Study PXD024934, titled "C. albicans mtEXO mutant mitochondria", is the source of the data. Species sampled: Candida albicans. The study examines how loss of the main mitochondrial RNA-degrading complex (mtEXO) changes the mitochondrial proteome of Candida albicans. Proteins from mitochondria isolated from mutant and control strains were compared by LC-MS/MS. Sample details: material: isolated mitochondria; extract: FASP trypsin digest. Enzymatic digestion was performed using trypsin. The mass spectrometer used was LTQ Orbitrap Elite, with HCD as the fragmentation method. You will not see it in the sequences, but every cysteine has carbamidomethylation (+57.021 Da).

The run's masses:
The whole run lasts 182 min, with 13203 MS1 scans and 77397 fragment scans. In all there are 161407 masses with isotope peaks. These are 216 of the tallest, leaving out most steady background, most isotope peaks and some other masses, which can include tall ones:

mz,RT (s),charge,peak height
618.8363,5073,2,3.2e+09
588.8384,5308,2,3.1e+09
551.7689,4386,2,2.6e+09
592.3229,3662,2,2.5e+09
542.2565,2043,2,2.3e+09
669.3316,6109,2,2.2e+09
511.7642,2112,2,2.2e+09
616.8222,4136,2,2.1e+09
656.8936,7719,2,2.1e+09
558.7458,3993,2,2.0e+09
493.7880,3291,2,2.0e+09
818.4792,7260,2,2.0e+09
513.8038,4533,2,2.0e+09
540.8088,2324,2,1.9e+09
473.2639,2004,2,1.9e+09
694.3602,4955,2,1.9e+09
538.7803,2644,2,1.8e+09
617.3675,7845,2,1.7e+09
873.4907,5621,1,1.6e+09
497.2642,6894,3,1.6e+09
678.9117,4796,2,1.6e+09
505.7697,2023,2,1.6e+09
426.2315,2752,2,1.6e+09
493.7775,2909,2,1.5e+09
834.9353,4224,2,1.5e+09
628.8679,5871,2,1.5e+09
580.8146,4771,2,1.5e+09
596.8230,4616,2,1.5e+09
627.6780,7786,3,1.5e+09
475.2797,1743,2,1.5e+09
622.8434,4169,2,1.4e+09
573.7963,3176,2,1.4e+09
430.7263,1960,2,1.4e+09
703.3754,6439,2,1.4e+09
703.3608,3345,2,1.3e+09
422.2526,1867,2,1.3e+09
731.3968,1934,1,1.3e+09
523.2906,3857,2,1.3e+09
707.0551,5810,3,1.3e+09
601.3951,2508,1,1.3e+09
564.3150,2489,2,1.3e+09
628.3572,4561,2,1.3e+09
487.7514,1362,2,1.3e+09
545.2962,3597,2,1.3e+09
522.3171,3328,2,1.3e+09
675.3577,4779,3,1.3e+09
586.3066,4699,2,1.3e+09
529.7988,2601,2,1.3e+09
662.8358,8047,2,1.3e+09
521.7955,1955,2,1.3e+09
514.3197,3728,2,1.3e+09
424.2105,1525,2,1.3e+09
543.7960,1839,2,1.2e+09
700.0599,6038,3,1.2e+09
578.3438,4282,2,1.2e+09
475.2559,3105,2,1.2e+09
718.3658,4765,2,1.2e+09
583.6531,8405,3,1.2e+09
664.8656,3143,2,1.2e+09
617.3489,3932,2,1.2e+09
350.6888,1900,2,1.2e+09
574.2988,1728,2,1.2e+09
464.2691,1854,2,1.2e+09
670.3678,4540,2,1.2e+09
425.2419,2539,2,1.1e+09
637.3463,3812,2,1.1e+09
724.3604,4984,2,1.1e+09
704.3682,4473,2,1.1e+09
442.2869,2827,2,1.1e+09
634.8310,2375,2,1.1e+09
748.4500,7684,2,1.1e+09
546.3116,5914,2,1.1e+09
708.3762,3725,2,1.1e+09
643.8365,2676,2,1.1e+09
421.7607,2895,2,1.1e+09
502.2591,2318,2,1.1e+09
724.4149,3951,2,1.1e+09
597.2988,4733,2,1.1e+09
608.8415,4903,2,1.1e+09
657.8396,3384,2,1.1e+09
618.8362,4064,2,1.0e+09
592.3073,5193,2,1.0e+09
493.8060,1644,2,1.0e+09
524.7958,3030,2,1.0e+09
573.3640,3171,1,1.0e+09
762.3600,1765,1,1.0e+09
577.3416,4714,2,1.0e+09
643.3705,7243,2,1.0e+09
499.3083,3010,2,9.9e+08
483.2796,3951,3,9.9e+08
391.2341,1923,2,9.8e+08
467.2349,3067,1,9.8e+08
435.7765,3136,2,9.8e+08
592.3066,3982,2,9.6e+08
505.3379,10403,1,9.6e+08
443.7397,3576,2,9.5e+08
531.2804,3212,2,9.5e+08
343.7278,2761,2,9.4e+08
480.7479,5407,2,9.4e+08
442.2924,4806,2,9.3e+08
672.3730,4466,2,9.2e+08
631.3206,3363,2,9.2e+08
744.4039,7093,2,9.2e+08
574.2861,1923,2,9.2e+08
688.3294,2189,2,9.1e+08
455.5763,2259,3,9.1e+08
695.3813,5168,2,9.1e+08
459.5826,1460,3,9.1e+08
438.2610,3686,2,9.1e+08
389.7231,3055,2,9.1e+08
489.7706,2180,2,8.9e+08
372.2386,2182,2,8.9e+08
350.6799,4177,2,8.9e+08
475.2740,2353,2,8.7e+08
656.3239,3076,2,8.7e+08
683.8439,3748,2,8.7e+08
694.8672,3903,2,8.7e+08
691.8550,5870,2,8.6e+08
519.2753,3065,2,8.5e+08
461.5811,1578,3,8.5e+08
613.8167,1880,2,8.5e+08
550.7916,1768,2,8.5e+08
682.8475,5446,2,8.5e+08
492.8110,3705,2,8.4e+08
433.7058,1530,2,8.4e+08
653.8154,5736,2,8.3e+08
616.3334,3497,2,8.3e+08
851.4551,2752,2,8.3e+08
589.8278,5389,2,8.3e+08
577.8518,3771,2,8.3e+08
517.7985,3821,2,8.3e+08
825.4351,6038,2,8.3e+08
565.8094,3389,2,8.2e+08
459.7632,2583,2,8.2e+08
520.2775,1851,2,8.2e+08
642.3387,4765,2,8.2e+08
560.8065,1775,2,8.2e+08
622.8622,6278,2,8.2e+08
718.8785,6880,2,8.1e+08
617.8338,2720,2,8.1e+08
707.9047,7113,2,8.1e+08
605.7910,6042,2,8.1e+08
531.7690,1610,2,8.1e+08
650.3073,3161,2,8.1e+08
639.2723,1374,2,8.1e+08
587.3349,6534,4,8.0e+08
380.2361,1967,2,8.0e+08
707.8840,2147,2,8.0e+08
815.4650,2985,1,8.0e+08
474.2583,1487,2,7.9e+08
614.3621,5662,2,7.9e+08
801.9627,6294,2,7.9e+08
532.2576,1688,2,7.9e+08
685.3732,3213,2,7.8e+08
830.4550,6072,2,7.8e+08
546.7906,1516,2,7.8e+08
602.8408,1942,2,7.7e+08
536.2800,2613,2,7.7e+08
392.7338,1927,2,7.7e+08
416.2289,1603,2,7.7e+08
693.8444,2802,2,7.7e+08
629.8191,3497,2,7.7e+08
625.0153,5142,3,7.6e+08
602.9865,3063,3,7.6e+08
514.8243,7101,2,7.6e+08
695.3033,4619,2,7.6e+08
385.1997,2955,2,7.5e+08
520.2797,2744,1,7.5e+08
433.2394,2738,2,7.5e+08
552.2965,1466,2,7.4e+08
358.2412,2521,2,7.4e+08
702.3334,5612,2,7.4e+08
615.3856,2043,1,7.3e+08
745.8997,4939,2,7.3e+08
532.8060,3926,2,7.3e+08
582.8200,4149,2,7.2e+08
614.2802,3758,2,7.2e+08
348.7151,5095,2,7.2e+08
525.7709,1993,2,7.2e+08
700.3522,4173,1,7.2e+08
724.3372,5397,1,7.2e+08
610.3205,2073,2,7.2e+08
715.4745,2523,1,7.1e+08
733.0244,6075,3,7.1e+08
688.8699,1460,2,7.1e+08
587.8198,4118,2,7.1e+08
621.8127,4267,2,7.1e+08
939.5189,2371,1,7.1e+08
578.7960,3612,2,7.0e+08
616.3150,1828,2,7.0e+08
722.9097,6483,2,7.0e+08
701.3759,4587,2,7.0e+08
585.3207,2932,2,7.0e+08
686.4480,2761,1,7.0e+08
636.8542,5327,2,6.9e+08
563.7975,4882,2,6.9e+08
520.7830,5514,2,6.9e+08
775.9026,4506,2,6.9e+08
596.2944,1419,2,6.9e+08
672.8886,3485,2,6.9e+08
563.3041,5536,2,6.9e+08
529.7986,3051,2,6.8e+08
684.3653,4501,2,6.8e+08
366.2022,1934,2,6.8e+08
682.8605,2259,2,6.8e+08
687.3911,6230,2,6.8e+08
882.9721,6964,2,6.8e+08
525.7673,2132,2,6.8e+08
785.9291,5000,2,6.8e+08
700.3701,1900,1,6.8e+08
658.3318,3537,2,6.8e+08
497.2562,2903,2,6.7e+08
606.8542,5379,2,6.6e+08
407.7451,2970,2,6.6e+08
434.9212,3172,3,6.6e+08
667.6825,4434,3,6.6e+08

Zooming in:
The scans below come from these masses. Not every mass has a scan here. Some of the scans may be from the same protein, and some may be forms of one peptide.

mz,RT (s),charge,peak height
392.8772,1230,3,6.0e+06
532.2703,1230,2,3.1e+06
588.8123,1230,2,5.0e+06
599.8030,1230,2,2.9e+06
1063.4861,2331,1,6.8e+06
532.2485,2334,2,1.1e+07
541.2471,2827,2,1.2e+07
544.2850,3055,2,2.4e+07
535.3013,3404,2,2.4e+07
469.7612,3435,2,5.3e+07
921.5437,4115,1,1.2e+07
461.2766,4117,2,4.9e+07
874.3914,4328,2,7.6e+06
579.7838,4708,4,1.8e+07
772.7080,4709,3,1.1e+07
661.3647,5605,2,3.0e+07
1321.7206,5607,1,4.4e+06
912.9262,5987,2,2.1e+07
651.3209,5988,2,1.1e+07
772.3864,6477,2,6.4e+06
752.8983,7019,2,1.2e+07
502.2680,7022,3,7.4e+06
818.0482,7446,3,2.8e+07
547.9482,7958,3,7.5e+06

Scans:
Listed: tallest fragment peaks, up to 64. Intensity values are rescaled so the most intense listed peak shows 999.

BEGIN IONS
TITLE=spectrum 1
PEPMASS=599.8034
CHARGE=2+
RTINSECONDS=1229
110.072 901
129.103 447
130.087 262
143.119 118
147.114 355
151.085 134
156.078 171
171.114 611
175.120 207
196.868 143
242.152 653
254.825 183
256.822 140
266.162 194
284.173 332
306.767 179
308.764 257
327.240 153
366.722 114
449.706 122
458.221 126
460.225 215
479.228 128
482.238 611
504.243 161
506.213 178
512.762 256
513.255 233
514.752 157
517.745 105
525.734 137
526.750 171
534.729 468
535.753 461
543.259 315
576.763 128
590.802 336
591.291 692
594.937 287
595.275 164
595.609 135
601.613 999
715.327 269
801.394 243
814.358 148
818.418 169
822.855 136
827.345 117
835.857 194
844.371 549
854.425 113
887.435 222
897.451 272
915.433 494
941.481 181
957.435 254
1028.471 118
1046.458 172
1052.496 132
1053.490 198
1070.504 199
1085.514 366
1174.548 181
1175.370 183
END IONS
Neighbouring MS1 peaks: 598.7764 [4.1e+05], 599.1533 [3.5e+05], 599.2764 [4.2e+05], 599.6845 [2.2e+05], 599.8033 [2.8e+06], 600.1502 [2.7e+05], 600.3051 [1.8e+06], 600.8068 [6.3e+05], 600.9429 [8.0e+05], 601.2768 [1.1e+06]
Annotation:
110.07 → H immonium
129.10 → y1-H2O+
130.09 → y1-NH3+
143.12 → a2+
147.11 → y1+
171.11 → b2+
242.15 → b3+
266.16 → y2-H2O+
284.17 → y2+
449.71 → b9-NH3++
458.22 → b9++
479.23 → y8++
514.75 → y9++
517.75 → b10-H2O++
526.75 → b10++
543.26 → y10++
590.80 → prec-H2O++
591.29 → prec-NH3++
801.39 → b8+
827.35 → y7-NH3+
844.37 → y7+
887.44 → a9+
915.43 → b9+
1052.50 → b10+
1085.51 → y10+
First choice: IGAIEASHNHK, carrying a sodium ion in place of a proton (+21.982 Da) at an undetermined site, 0.90

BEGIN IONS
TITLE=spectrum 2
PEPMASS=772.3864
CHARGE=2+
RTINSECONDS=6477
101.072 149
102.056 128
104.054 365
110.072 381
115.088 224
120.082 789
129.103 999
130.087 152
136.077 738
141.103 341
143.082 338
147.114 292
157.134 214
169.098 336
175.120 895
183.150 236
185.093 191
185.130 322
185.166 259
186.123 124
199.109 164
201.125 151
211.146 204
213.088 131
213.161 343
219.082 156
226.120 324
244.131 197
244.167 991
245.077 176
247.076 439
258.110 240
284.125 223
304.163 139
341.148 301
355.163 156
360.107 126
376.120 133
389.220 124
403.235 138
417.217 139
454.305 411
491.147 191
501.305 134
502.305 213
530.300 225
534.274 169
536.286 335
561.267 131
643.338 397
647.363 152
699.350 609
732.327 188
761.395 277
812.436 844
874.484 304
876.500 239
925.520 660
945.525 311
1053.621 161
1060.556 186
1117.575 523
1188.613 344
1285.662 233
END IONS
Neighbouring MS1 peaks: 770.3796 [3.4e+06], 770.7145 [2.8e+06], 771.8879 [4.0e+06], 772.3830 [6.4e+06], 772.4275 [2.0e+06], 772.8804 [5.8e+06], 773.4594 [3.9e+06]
Annotation:
102.06 → E immonium
104.05 → M immonium
120.08 → F immonium
136.08 → Y immonium
175.12 → y1+
219.08 → a2+
247.08 → b2+
360.11 → int(DED)
376.12 → b3+
389.22 → y3+
491.15 → b4+
536.29 → y4+
699.35 → y5+
732.33 → b6+
812.44 → y6+
925.52 → y7+
1053.62 → y8+
First choice: MDEDKLLYFVDR, 0.90

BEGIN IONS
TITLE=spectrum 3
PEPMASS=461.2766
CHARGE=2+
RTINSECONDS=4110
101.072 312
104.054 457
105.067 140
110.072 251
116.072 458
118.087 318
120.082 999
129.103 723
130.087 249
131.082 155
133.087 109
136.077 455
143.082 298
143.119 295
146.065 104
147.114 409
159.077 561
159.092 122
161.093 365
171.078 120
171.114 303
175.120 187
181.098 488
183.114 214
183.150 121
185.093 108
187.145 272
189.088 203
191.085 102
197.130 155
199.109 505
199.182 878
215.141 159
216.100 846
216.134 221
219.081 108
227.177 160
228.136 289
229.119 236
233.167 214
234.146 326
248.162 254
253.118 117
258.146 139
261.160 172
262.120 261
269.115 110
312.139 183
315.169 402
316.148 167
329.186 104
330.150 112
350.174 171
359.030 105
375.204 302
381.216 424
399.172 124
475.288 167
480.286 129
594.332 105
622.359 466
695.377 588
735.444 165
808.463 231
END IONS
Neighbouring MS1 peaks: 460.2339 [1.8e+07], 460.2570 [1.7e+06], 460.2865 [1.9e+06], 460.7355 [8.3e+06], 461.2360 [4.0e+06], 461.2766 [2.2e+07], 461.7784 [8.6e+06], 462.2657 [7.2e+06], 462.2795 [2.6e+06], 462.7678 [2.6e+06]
Annotation:
120.08 → F immonium
129.10 → y1-H2O+
130.09 → y1-NH3+
147.11 → y1+
199.18 → a2+
216.13 → y2-H2O+
227.18 → b2+
234.15 → y2+
315.17 → int(TNV)
329.19 → int(LTN)
381.22 → y3+
480.29 → y4+
594.33 → y5+
695.38 → y6+
808.46 → y7+
First choice: ILTNVFSK, 0.99

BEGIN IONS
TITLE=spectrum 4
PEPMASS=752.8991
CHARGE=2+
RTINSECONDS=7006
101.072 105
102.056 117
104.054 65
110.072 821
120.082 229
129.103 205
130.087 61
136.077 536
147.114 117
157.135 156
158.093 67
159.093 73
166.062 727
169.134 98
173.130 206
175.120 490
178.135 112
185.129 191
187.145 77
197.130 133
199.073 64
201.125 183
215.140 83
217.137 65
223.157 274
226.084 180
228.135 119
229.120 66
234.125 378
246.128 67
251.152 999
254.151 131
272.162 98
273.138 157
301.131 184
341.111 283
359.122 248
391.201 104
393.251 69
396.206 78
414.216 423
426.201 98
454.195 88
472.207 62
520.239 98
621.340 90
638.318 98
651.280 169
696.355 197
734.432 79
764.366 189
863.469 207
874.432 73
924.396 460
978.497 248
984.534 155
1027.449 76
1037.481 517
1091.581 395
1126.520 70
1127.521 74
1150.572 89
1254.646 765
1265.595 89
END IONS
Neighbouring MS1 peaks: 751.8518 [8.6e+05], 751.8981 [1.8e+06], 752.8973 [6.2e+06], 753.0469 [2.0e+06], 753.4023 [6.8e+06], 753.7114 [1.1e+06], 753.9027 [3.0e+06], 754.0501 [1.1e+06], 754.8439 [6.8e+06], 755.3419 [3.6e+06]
Annotation:
102.06 → E immonium
110.07 → H immonium
120.08 → F immonium
136.08 → Y immonium
157.14 → int(LA-CO)
158.09 → y1-NH3+
175.12 → y1+
185.13 → int(LA)
201.13 → int(ID-CO)
223.16 → a2+
229.12 → int(ID)
251.15 → b2+
273.14 → int(HY-CO)
301.13 → int(HY)
396.21 → b3-H2O+
414.22 → b3+
621.34 → y5+
696.36 → y11++
734.43 → y6+
863.47 → y7+
978.50 → y8+
1091.58 → y9+
1254.65 → y10+
First choice: IHYIDELALFDR, 0.99

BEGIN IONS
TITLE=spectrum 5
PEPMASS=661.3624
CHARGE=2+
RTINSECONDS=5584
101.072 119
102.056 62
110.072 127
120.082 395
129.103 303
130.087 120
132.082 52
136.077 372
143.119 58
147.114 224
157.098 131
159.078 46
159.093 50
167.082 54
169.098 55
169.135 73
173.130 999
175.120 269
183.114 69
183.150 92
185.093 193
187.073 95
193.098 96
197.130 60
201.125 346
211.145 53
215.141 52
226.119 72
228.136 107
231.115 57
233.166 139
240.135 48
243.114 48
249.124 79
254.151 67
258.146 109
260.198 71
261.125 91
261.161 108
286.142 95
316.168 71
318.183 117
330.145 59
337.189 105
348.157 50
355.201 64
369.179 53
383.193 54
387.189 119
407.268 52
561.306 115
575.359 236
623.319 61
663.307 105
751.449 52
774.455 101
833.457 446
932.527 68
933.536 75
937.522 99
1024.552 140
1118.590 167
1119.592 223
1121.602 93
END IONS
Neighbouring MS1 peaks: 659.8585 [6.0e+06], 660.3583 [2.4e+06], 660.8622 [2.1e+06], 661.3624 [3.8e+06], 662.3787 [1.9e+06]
Annotation:
101.07 → Q immonium
120.08 → F immonium
129.10 → y1-H2O+
130.09 → y1-NH3+
136.08 → Y immonium
147.11 → y1+
157.10 → int(PS-CO)
167.08 → int(PS-H2O)
169.10 → int(PA)
173.13 → a2+
183.11 → b2-H2O+
183.15 → int(LP-CO)
185.09 → int(PS)
201.13 → b2+
211.15 → int(LP)
226.12 → int(QP)
233.17 → int(FL-CO)
260.20 → y2+
261.16 → int(FL)
316.17 → int(PAF)
330.15 → int(PSY-H2O)
348.16 → int(PSY)
407.27 → y3+
561.31 → y10++
575.36 → y5+
774.46 → y7+
937.52 → y8+
1024.55 → y9+
1121.60 → y10+
First choice: SLPSYAQPAFLK, 0.99

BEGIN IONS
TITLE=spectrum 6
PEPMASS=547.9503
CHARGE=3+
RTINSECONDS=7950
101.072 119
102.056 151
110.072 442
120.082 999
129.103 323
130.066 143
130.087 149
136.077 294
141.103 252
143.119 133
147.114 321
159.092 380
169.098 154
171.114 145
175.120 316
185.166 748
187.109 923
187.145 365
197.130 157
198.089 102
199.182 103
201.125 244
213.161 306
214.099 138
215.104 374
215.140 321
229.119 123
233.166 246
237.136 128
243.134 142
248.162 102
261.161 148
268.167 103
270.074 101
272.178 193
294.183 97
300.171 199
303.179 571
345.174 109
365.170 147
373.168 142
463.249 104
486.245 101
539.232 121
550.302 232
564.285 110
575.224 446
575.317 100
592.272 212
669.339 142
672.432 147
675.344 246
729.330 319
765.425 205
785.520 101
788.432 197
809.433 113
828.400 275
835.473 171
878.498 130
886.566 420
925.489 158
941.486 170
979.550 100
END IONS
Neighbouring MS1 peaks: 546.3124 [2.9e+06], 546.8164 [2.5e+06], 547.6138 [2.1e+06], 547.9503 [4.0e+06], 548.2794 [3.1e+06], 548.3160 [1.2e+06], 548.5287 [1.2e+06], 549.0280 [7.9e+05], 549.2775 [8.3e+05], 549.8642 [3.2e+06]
Annotation: -
First choice: not identified

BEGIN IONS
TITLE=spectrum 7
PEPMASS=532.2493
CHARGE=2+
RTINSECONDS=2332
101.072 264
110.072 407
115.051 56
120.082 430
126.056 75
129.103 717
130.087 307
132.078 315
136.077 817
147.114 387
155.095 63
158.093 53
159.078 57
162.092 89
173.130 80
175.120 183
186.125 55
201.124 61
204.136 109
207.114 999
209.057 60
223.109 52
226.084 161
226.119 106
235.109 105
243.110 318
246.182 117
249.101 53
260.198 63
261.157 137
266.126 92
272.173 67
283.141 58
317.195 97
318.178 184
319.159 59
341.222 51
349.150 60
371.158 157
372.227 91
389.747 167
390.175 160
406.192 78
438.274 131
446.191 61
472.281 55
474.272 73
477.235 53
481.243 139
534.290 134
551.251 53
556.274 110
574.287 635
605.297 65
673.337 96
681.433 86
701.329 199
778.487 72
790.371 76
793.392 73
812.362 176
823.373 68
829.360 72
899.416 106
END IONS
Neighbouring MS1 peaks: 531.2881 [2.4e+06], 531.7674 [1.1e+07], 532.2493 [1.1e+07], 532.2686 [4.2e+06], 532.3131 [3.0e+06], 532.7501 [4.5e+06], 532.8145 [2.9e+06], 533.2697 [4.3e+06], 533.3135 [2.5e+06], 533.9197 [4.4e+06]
Annotation:
101.07 → Q immonium
120.08 → F immonium
129.10 → y1-H2O+
130.09 → y1-NH3+
136.08 → Y immonium
147.11 → y1+
207.11 → a2+
235.11 → b2+
261.16 → y2+
318.18 → y3+
349.15 → int(QGY)
481.24 → y4+
701.33 → y6+
812.36 → y7-NH3+
First choice: SFQGYYGNK, 0.99

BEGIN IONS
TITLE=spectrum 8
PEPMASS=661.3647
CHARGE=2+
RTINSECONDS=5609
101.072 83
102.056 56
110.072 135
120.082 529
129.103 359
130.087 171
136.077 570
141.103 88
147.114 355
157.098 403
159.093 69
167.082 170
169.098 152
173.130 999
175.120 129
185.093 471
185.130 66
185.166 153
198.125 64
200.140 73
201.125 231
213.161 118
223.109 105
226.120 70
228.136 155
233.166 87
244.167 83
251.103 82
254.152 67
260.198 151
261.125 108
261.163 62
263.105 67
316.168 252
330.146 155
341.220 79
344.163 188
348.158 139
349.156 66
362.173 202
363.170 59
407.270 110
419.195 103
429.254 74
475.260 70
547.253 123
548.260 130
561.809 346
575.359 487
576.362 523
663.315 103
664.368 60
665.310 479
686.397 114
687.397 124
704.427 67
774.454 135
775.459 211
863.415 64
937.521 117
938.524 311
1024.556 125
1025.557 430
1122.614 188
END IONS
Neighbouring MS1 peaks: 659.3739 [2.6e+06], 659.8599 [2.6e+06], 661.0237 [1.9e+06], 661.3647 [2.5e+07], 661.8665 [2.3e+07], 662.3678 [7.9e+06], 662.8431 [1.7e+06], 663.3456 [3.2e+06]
The same precursor as scan 5 and at about the same time. Recurring here: that scan's b2+, y1+, y2+, y3+, y5+, y7+, y8+ and y9+.
Annotation:
101.07 → Q immonium
120.08 → F immonium
129.10 → y1-H2O+
130.09 → y1-NH3+
136.08 → Y immonium
147.11 → y1+
173.13 → a2+
201.13 → b2+
260.20 → y2+
316.17 → int(PAF)
330.15 → int(PSY-H2O)
348.16 → int(PSY)
363.17 → int(YAQ)
407.27 → y3+
419.20 → int(PSYA)
429.25 → int(PAFL)
547.25 → int(PSYAQ)
575.36 → y5+
686.40 → y6-NH3+
774.45 → y7+
937.52 → y8+
1024.56 → y9+
First choice: SLPSYAQPAFLK, 0.99

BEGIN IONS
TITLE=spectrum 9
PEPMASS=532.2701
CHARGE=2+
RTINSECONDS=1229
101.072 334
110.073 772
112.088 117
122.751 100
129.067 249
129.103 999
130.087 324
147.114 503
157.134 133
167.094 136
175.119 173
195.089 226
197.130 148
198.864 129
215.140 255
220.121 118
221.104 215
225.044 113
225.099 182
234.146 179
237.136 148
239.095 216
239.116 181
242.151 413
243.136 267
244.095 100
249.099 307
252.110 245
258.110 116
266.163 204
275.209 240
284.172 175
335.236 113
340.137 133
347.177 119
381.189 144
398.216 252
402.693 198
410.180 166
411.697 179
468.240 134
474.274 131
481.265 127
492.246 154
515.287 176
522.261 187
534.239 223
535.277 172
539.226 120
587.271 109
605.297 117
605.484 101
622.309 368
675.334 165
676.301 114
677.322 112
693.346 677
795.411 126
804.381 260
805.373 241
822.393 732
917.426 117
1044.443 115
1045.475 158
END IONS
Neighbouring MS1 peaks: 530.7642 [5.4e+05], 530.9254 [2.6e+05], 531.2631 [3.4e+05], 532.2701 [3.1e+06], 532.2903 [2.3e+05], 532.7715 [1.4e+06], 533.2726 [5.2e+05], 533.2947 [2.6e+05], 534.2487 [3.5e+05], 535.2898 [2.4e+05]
Against scan 1, this peptide measures about 135.07 Da lighter. The two peak together, so the shorter may have broken off the longer in the ion source. The peaks in common include that scan's y1+ and y2+. Shifted by that mass, divided by the ion's charge: scan 1's b10+ to 917.43 (b9+ here), y8++ to 411.70 (y7++ here).
Annotation:
101.07 → a2+
110.07 → H immonium
129.07 → b2+
129.10 → y1-H2O+
130.09 → y1-NH3+
147.11 → y1+
215.14 → int(IE-CO)
225.10 → int(SH)
242.15 → b3+
243.14 → int(IE)
252.11 → int(HN)
266.16 → y2-H2O+
284.17 → y2+
347.18 → y6++
381.19 → y3-NH3+
398.22 → y3+
402.69 → y7-H2O++
410.18 → int(ASHN)
411.70 → y7++
468.24 → y8++
535.28 → y4+
622.31 → y5+
675.33 → y6-H2O+
693.35 → y6+
804.38 → y7-H2O+
805.37 → y7-NH3+
822.39 → y7+
917.43 → b9+
First choice: GAIEASHNHK, 0.99

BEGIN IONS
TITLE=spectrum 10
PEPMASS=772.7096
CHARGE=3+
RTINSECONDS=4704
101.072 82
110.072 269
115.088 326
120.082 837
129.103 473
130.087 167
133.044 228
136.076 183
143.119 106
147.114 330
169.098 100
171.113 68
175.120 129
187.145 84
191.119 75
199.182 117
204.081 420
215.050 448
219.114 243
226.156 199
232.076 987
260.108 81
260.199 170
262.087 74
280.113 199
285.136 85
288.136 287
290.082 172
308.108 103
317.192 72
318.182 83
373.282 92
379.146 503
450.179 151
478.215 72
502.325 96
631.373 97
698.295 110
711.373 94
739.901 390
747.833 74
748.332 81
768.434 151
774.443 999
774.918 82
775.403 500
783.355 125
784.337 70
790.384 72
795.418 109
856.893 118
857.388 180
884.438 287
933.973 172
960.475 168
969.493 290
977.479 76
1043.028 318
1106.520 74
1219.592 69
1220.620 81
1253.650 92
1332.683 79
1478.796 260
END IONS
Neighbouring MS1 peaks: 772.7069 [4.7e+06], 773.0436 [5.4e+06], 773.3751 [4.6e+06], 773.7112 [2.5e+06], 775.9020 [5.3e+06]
Annotation:
101.07 → Q immonium
110.07 → H immonium
120.08 → F immonium
129.10 → y1-H2O+
130.09 → y1-NH3+
133.04 → C(cam) immonium
143.12 → int(AV-CO)
147.11 → y1+
171.11 → int(AV)
187.15 → y3++
191.12 → int(FA-CO)
204.08 → a2+
219.11 → int(FA)
226.16 → int(PK)
232.08 → b2+
260.11 → int(VC)
260.20 → y2+
262.09 → int(CE-CO)
280.11 → int(CF-CO)
290.08 → int(CE)
308.11 → int(CF)
318.18 → int(FAV)
373.28 → y3+
379.15 → b3+
450.18 → b4+
478.22 → int(CFAV)
502.33 → y4+
631.37 → y5+
711.37 → int(PKDELQ)
739.90 → y12++
768.43 → y6+
795.42 → y13-H2O++
884.44 → y14++
933.97 → y15++
969.49 → y16++
1043.03 → y17++
1253.65 → y10+
1478.80 → y12+
First choice: ACFAVCEPKDELQHEEILK, 0.99

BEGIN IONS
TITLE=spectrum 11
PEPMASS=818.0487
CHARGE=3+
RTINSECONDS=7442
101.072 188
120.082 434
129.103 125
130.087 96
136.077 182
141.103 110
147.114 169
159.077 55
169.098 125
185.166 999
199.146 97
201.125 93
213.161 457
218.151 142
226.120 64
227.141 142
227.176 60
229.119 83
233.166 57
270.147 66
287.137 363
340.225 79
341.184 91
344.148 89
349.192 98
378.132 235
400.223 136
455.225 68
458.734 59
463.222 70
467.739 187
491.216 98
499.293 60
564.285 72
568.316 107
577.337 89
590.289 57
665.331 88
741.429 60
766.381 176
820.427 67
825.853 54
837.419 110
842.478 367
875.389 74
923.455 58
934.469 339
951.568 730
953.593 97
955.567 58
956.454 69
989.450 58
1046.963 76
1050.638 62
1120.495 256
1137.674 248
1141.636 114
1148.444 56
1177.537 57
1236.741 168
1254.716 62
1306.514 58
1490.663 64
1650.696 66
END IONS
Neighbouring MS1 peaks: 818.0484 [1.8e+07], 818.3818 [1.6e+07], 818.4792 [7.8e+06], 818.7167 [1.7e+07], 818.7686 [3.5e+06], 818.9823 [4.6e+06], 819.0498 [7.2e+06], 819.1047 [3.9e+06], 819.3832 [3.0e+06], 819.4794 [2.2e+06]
Annotation: -
First choice: unknown

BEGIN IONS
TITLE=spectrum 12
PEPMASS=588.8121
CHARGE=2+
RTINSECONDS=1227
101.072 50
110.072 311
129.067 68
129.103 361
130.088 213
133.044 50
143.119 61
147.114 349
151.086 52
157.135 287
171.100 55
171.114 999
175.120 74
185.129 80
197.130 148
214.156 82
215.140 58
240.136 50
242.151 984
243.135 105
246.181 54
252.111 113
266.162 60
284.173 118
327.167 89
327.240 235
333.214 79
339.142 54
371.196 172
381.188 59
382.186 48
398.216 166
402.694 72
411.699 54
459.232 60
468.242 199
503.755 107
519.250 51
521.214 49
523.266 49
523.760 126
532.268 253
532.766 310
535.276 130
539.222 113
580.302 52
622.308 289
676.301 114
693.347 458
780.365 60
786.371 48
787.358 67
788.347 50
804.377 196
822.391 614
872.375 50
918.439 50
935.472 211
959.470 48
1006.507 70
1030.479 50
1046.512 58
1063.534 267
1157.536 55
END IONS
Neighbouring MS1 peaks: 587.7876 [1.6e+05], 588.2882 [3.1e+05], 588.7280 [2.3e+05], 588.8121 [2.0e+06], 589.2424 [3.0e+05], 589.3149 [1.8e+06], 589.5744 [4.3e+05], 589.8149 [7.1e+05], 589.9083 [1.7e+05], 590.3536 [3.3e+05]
Relative to scan 1, this peptide measures about 21.98 Da lighter. The peaks in common include that scan's b2+, b3+, y1+ and y2+. Shifted by that mass, divided by the ion's charge: scan 1's y7+ to 822.39, y8++ to 468.24, y9++ to 503.76, y10+ to 1063.53, y10++ to 532.27.
Annotation:
101.07 → int(GA-CO)
110.07 → H immonium
129.07 → int(GA)
129.10 → y1-H2O+
130.09 → y1-NH3+
143.12 → a2+
147.11 → y1+
157.14 → int(AI-CO)
171.11 → b2+
185.13 → int(AI)
214.16 → a3+
215.14 → int(IE-CO)
242.15 → b3+
243.14 → int(IE)
252.11 → int(HN)
266.16 → y2-H2O+
284.17 → y2+
339.14 → int(SHN)
371.20 → int(GAIE)
381.19 → y3-NH3+
398.22 → y3+
402.69 → y7-H2O++
411.70 → y7++
459.23 → y8-H2O++
468.24 → y8++
503.76 → y9++
523.27 → y10-H2O++
523.76 → y10-NH3++
532.27 → y10++
532.77 → y10++ 13C
535.28 → y4+
580.30 → prec-NH3++
622.31 → y5+
693.35 → y6+
804.38 → y7-H2O+
822.39 → y7+
918.44 → y8-NH3+
935.47 → y8+
1006.51 → y9+
1046.51 → y10-NH3+
1063.53 → y10+
First choice: IGAIEASHNHK, 0.99

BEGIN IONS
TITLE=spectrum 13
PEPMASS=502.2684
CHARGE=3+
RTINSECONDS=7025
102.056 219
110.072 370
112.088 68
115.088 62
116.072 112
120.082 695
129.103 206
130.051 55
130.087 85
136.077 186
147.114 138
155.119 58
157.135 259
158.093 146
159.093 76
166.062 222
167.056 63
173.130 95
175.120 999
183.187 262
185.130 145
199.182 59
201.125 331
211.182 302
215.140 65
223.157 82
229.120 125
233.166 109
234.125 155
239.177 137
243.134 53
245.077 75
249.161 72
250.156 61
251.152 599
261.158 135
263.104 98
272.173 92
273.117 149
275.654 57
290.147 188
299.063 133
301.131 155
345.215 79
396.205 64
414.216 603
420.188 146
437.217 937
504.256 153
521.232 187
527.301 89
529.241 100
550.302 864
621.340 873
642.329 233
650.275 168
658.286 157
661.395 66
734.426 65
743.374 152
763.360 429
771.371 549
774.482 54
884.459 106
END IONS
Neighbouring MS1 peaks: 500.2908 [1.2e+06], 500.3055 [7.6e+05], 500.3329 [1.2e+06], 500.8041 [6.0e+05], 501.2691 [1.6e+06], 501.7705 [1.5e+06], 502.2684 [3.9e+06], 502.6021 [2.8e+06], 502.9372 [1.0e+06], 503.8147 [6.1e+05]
Same neutral mass as scan 4, in a different charge state and at about the same time. Shared peaks include that scan's b2+, b3+, y1+, y5+ and y6+.
Annotation:
102.06 → E immonium
110.07 → H immonium
112.09 → R-NH3 immonium
120.08 → F immonium
136.08 → Y immonium
157.14 → int(LA-CO)
158.09 → y1-NH3+
175.12 → y1+
185.13 → int(LA)
201.13 → int(ID-CO)
215.14 → int(EL-CO)
223.16 → a2+
229.12 → int(ID)
243.13 → int(EL)
245.08 → int(DE)
251.15 → b2+
263.10 → int(FD)
275.65 → y4++
290.15 → y2+
301.13 → int(HY)
396.21 → b3-H2O+
414.22 → b3+
420.19 → y3-NH3+
437.22 → y3+
521.23 → int(YIDE)
527.30 → b4+
529.24 → int(HYID)
550.30 → y4+
621.34 → y5+
642.33 → b5+
734.43 → y6+
743.37 → a6+
771.37 → b6+
884.46 → b7+
First choice: IHYIDELALFDR, 0.99

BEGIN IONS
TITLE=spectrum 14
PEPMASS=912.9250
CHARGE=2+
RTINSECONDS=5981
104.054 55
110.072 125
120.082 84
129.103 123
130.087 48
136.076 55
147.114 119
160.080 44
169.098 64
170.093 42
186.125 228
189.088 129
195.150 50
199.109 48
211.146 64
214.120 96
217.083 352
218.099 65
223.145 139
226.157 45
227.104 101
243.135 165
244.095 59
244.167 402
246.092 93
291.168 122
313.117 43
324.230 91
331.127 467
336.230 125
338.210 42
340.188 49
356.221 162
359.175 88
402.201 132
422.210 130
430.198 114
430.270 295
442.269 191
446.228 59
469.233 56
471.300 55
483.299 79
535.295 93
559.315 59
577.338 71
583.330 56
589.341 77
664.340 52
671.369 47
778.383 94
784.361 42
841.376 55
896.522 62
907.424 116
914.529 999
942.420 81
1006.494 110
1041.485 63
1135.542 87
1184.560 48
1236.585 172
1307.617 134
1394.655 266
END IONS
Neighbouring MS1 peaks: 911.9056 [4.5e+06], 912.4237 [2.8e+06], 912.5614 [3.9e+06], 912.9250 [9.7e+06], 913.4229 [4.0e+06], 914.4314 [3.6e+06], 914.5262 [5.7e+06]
Annotation:
104.05 → M immonium
129.10 → y1-H2O+
130.09 → y1-NH3+
147.11 → y1+
189.09 → a2+
217.08 → b2+
291.17 → y3+
313.12 → b3-H2O+
331.13 → b3+
402.20 → a4+
422.21 → y4+
430.20 → b4+
535.30 → y5+
664.34 → y6+
778.38 → y7+
907.42 → y8+
1006.49 → y9+
1135.54 → y10+
1236.59 → y11+
1307.62 → y12+
1394.66 → y13+
First choice: SENVSATEVENELMGSK picked at isotope +1, 0.99

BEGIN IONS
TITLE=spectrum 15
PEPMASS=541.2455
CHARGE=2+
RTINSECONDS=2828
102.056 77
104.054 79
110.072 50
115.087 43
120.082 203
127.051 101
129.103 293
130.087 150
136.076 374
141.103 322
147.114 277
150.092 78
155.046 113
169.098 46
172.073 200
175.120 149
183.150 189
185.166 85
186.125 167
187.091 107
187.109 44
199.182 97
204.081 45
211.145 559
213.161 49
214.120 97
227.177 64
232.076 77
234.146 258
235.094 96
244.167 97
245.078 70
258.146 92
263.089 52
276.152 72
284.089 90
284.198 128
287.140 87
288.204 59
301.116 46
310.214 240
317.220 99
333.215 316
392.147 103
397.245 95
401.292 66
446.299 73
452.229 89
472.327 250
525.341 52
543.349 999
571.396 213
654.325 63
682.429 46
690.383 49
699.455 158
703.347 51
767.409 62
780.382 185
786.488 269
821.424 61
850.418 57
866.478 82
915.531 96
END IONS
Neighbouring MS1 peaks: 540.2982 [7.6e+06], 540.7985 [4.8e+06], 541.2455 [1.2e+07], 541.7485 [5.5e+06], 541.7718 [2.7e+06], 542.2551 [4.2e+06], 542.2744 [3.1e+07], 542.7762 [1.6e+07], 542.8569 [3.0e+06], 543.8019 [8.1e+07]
Against scan 10, the neutral mass is about 1234.63 Da lighter. Shared peaks include that scan's b2+ and y1+. Shifted by that mass: that scan's y12+ to 244.17 (y2+ here).
Annotation:
102.06 → E immonium
120.08 → F immonium
129.10 → y1-H2O+
130.09 → y1-NH3+
147.11 → y1+
204.08 → a2+
232.08 → b2+
244.17 → y2+
703.35 → y6+
850.42 → y7+
First choice: ACFAVCEPK, 0.90

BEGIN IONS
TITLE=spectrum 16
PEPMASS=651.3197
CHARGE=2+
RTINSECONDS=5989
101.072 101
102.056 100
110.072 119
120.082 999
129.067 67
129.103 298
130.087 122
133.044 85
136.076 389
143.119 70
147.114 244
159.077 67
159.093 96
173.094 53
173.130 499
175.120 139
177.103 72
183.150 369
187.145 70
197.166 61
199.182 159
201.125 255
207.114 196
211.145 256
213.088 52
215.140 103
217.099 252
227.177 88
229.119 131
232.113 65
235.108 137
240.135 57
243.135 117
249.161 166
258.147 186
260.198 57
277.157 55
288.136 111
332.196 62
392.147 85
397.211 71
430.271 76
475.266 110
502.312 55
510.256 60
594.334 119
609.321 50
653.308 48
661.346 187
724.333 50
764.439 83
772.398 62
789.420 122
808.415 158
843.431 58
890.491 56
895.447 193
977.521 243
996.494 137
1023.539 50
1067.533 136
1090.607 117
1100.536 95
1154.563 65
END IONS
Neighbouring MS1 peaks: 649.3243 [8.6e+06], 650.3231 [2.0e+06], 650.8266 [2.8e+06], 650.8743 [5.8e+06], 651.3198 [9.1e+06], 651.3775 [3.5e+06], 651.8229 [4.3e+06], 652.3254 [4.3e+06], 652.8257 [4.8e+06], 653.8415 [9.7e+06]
Annotation:
101.07 → Q immonium
120.08 → F immonium
159.09 → W immonium
175.12 → y1+
207.11 → a2+
217.10 → b2-H2O+
235.11 → b2+
288.14 → b3-H2O+
475.27 → y4+
661.35 → y5+
808.42 → y6+
895.45 → y7+
996.49 → y8+
1067.53 → y9+
1154.56 → y10+
First choice: FSATSFWTQAR, 0.99

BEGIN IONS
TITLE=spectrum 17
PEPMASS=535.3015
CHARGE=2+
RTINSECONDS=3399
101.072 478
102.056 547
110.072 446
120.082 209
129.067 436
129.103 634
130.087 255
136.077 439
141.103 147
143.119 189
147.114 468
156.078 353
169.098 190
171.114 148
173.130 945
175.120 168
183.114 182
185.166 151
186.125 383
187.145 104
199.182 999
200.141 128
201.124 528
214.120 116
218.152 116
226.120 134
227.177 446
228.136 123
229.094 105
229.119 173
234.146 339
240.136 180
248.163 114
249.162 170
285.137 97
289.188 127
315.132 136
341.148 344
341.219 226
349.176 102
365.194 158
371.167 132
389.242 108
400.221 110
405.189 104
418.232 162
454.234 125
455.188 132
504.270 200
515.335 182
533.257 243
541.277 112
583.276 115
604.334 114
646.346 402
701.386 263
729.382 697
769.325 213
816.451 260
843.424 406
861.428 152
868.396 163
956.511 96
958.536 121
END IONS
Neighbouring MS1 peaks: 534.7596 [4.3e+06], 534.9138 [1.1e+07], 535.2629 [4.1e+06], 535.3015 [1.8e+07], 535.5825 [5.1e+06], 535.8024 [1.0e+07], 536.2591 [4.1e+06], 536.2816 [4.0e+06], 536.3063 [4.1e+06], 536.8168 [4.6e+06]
Annotation:
101.07 → Q immonium
102.06 → E immonium
129.10 → y1-H2O+
130.09 → y1-NH3+
147.11 → y1+
199.18 → a2+
227.18 → b2+
341.15 → int(PQD)
341.22 → b3+
365.19 → y6++
389.24 → y3+
454.23 → int(PQDI)
455.19 → int(NPQD)
504.27 → y4+
583.28 → int(PQDIE)
729.38 → y6+
843.42 → y7+
956.51 → y8+
First choice: ILNPQDIEK, 0.99

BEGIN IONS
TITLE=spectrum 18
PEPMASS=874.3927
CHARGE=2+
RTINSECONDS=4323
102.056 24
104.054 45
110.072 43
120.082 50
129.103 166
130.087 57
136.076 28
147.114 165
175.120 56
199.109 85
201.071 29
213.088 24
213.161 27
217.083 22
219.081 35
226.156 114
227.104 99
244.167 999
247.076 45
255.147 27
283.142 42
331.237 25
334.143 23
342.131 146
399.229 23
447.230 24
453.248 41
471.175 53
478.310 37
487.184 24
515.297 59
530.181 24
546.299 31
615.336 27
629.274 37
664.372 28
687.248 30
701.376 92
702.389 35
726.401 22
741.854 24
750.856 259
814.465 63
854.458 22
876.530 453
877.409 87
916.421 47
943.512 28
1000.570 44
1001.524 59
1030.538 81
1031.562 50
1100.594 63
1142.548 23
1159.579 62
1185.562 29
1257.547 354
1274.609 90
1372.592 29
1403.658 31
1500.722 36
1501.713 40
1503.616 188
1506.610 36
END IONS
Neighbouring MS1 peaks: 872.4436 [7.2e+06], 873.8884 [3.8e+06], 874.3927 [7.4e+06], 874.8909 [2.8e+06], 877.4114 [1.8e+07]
Annotation:
102.06 → E immonium
104.05 → M immonium
129.10 → y1-H2O+
130.09 → y1-NH3+
147.11 → y1+
199.11 → int(PE-CO)
213.09 → int(DP)
217.08 → int(ES)
219.08 → a2+
226.16 → y2-H2O+
227.10 → int(PE)
244.17 → y2+
247.08 → b2+
342.13 → int(DPE)
471.18 → int(PEDE)
515.30 → y4+
687.25 → int(PEDESE)
701.38 → y5+
741.85 → y12-H2O++
750.86 → y12++
814.47 → y6+
943.51 → y7+
1030.54 → y8+
1142.55 → y9-NH3+
1159.58 → y9+
1274.61 → y10+
1403.66 → y11+
1503.62 → b12+
First choice: MDPEDESEIWRDPK picked at isotope +1, 0.99

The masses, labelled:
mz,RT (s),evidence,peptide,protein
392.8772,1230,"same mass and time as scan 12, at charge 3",IGAIEASHNHK,FAT1
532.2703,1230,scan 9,GAIEASHNHK,FAT1
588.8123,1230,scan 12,IGAIEASHNHK,FAT1
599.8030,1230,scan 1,"IGAIEASHNHK, carrying a sodium ion in place of a proton (+21.982 Da) at an undetermined site",FAT1
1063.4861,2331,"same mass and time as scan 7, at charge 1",SFQGYYGNK,FAT1
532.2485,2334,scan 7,SFQGYYGNK,FAT1
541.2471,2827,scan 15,ACFAVCEPK,FAT1
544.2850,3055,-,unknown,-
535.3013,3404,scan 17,ILNPQDIEK,FAT1
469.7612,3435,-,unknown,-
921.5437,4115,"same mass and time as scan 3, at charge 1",ILTNVFSK,FAT1
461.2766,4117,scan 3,ILTNVFSK,FAT1
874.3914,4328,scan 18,MDPEDESEIWRDPK picked at isotope +1,FAT1
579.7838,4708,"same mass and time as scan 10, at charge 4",ACFAVCEPKDELQHEEILK,FAT1
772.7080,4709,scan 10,ACFAVCEPKDELQHEEILK,FAT1
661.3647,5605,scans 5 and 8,SLPSYAQPAFLK,FAT1
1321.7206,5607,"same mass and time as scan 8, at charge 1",SLPSYAQPAFLK,FAT1
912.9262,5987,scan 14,SENVSATEVENELMGSK picked at isotope +1,FAT1
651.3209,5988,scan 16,FSATSFWTQAR,FAT1
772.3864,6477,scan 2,MDEDKLLYFVDR,FAT1
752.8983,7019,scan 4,IHYIDELALFDR,FAT1
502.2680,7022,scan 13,IHYIDELALFDR,FAT1
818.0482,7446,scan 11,unknown,-
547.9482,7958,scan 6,unknown,-

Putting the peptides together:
- Scans 1, 2, 3, 4, 5, 7, 8, 9, 10, 12, 13, 14, 15, 16, 17 and 18: 13 peptides of Very long-chain fatty acid transport protein (FAT1, Q59NN4). These scans cover residues 201-212, 311-321, 423-436, 455-472, 479-486, 499-510, 519-535, 554-572 and 581-603 of its 650 residues.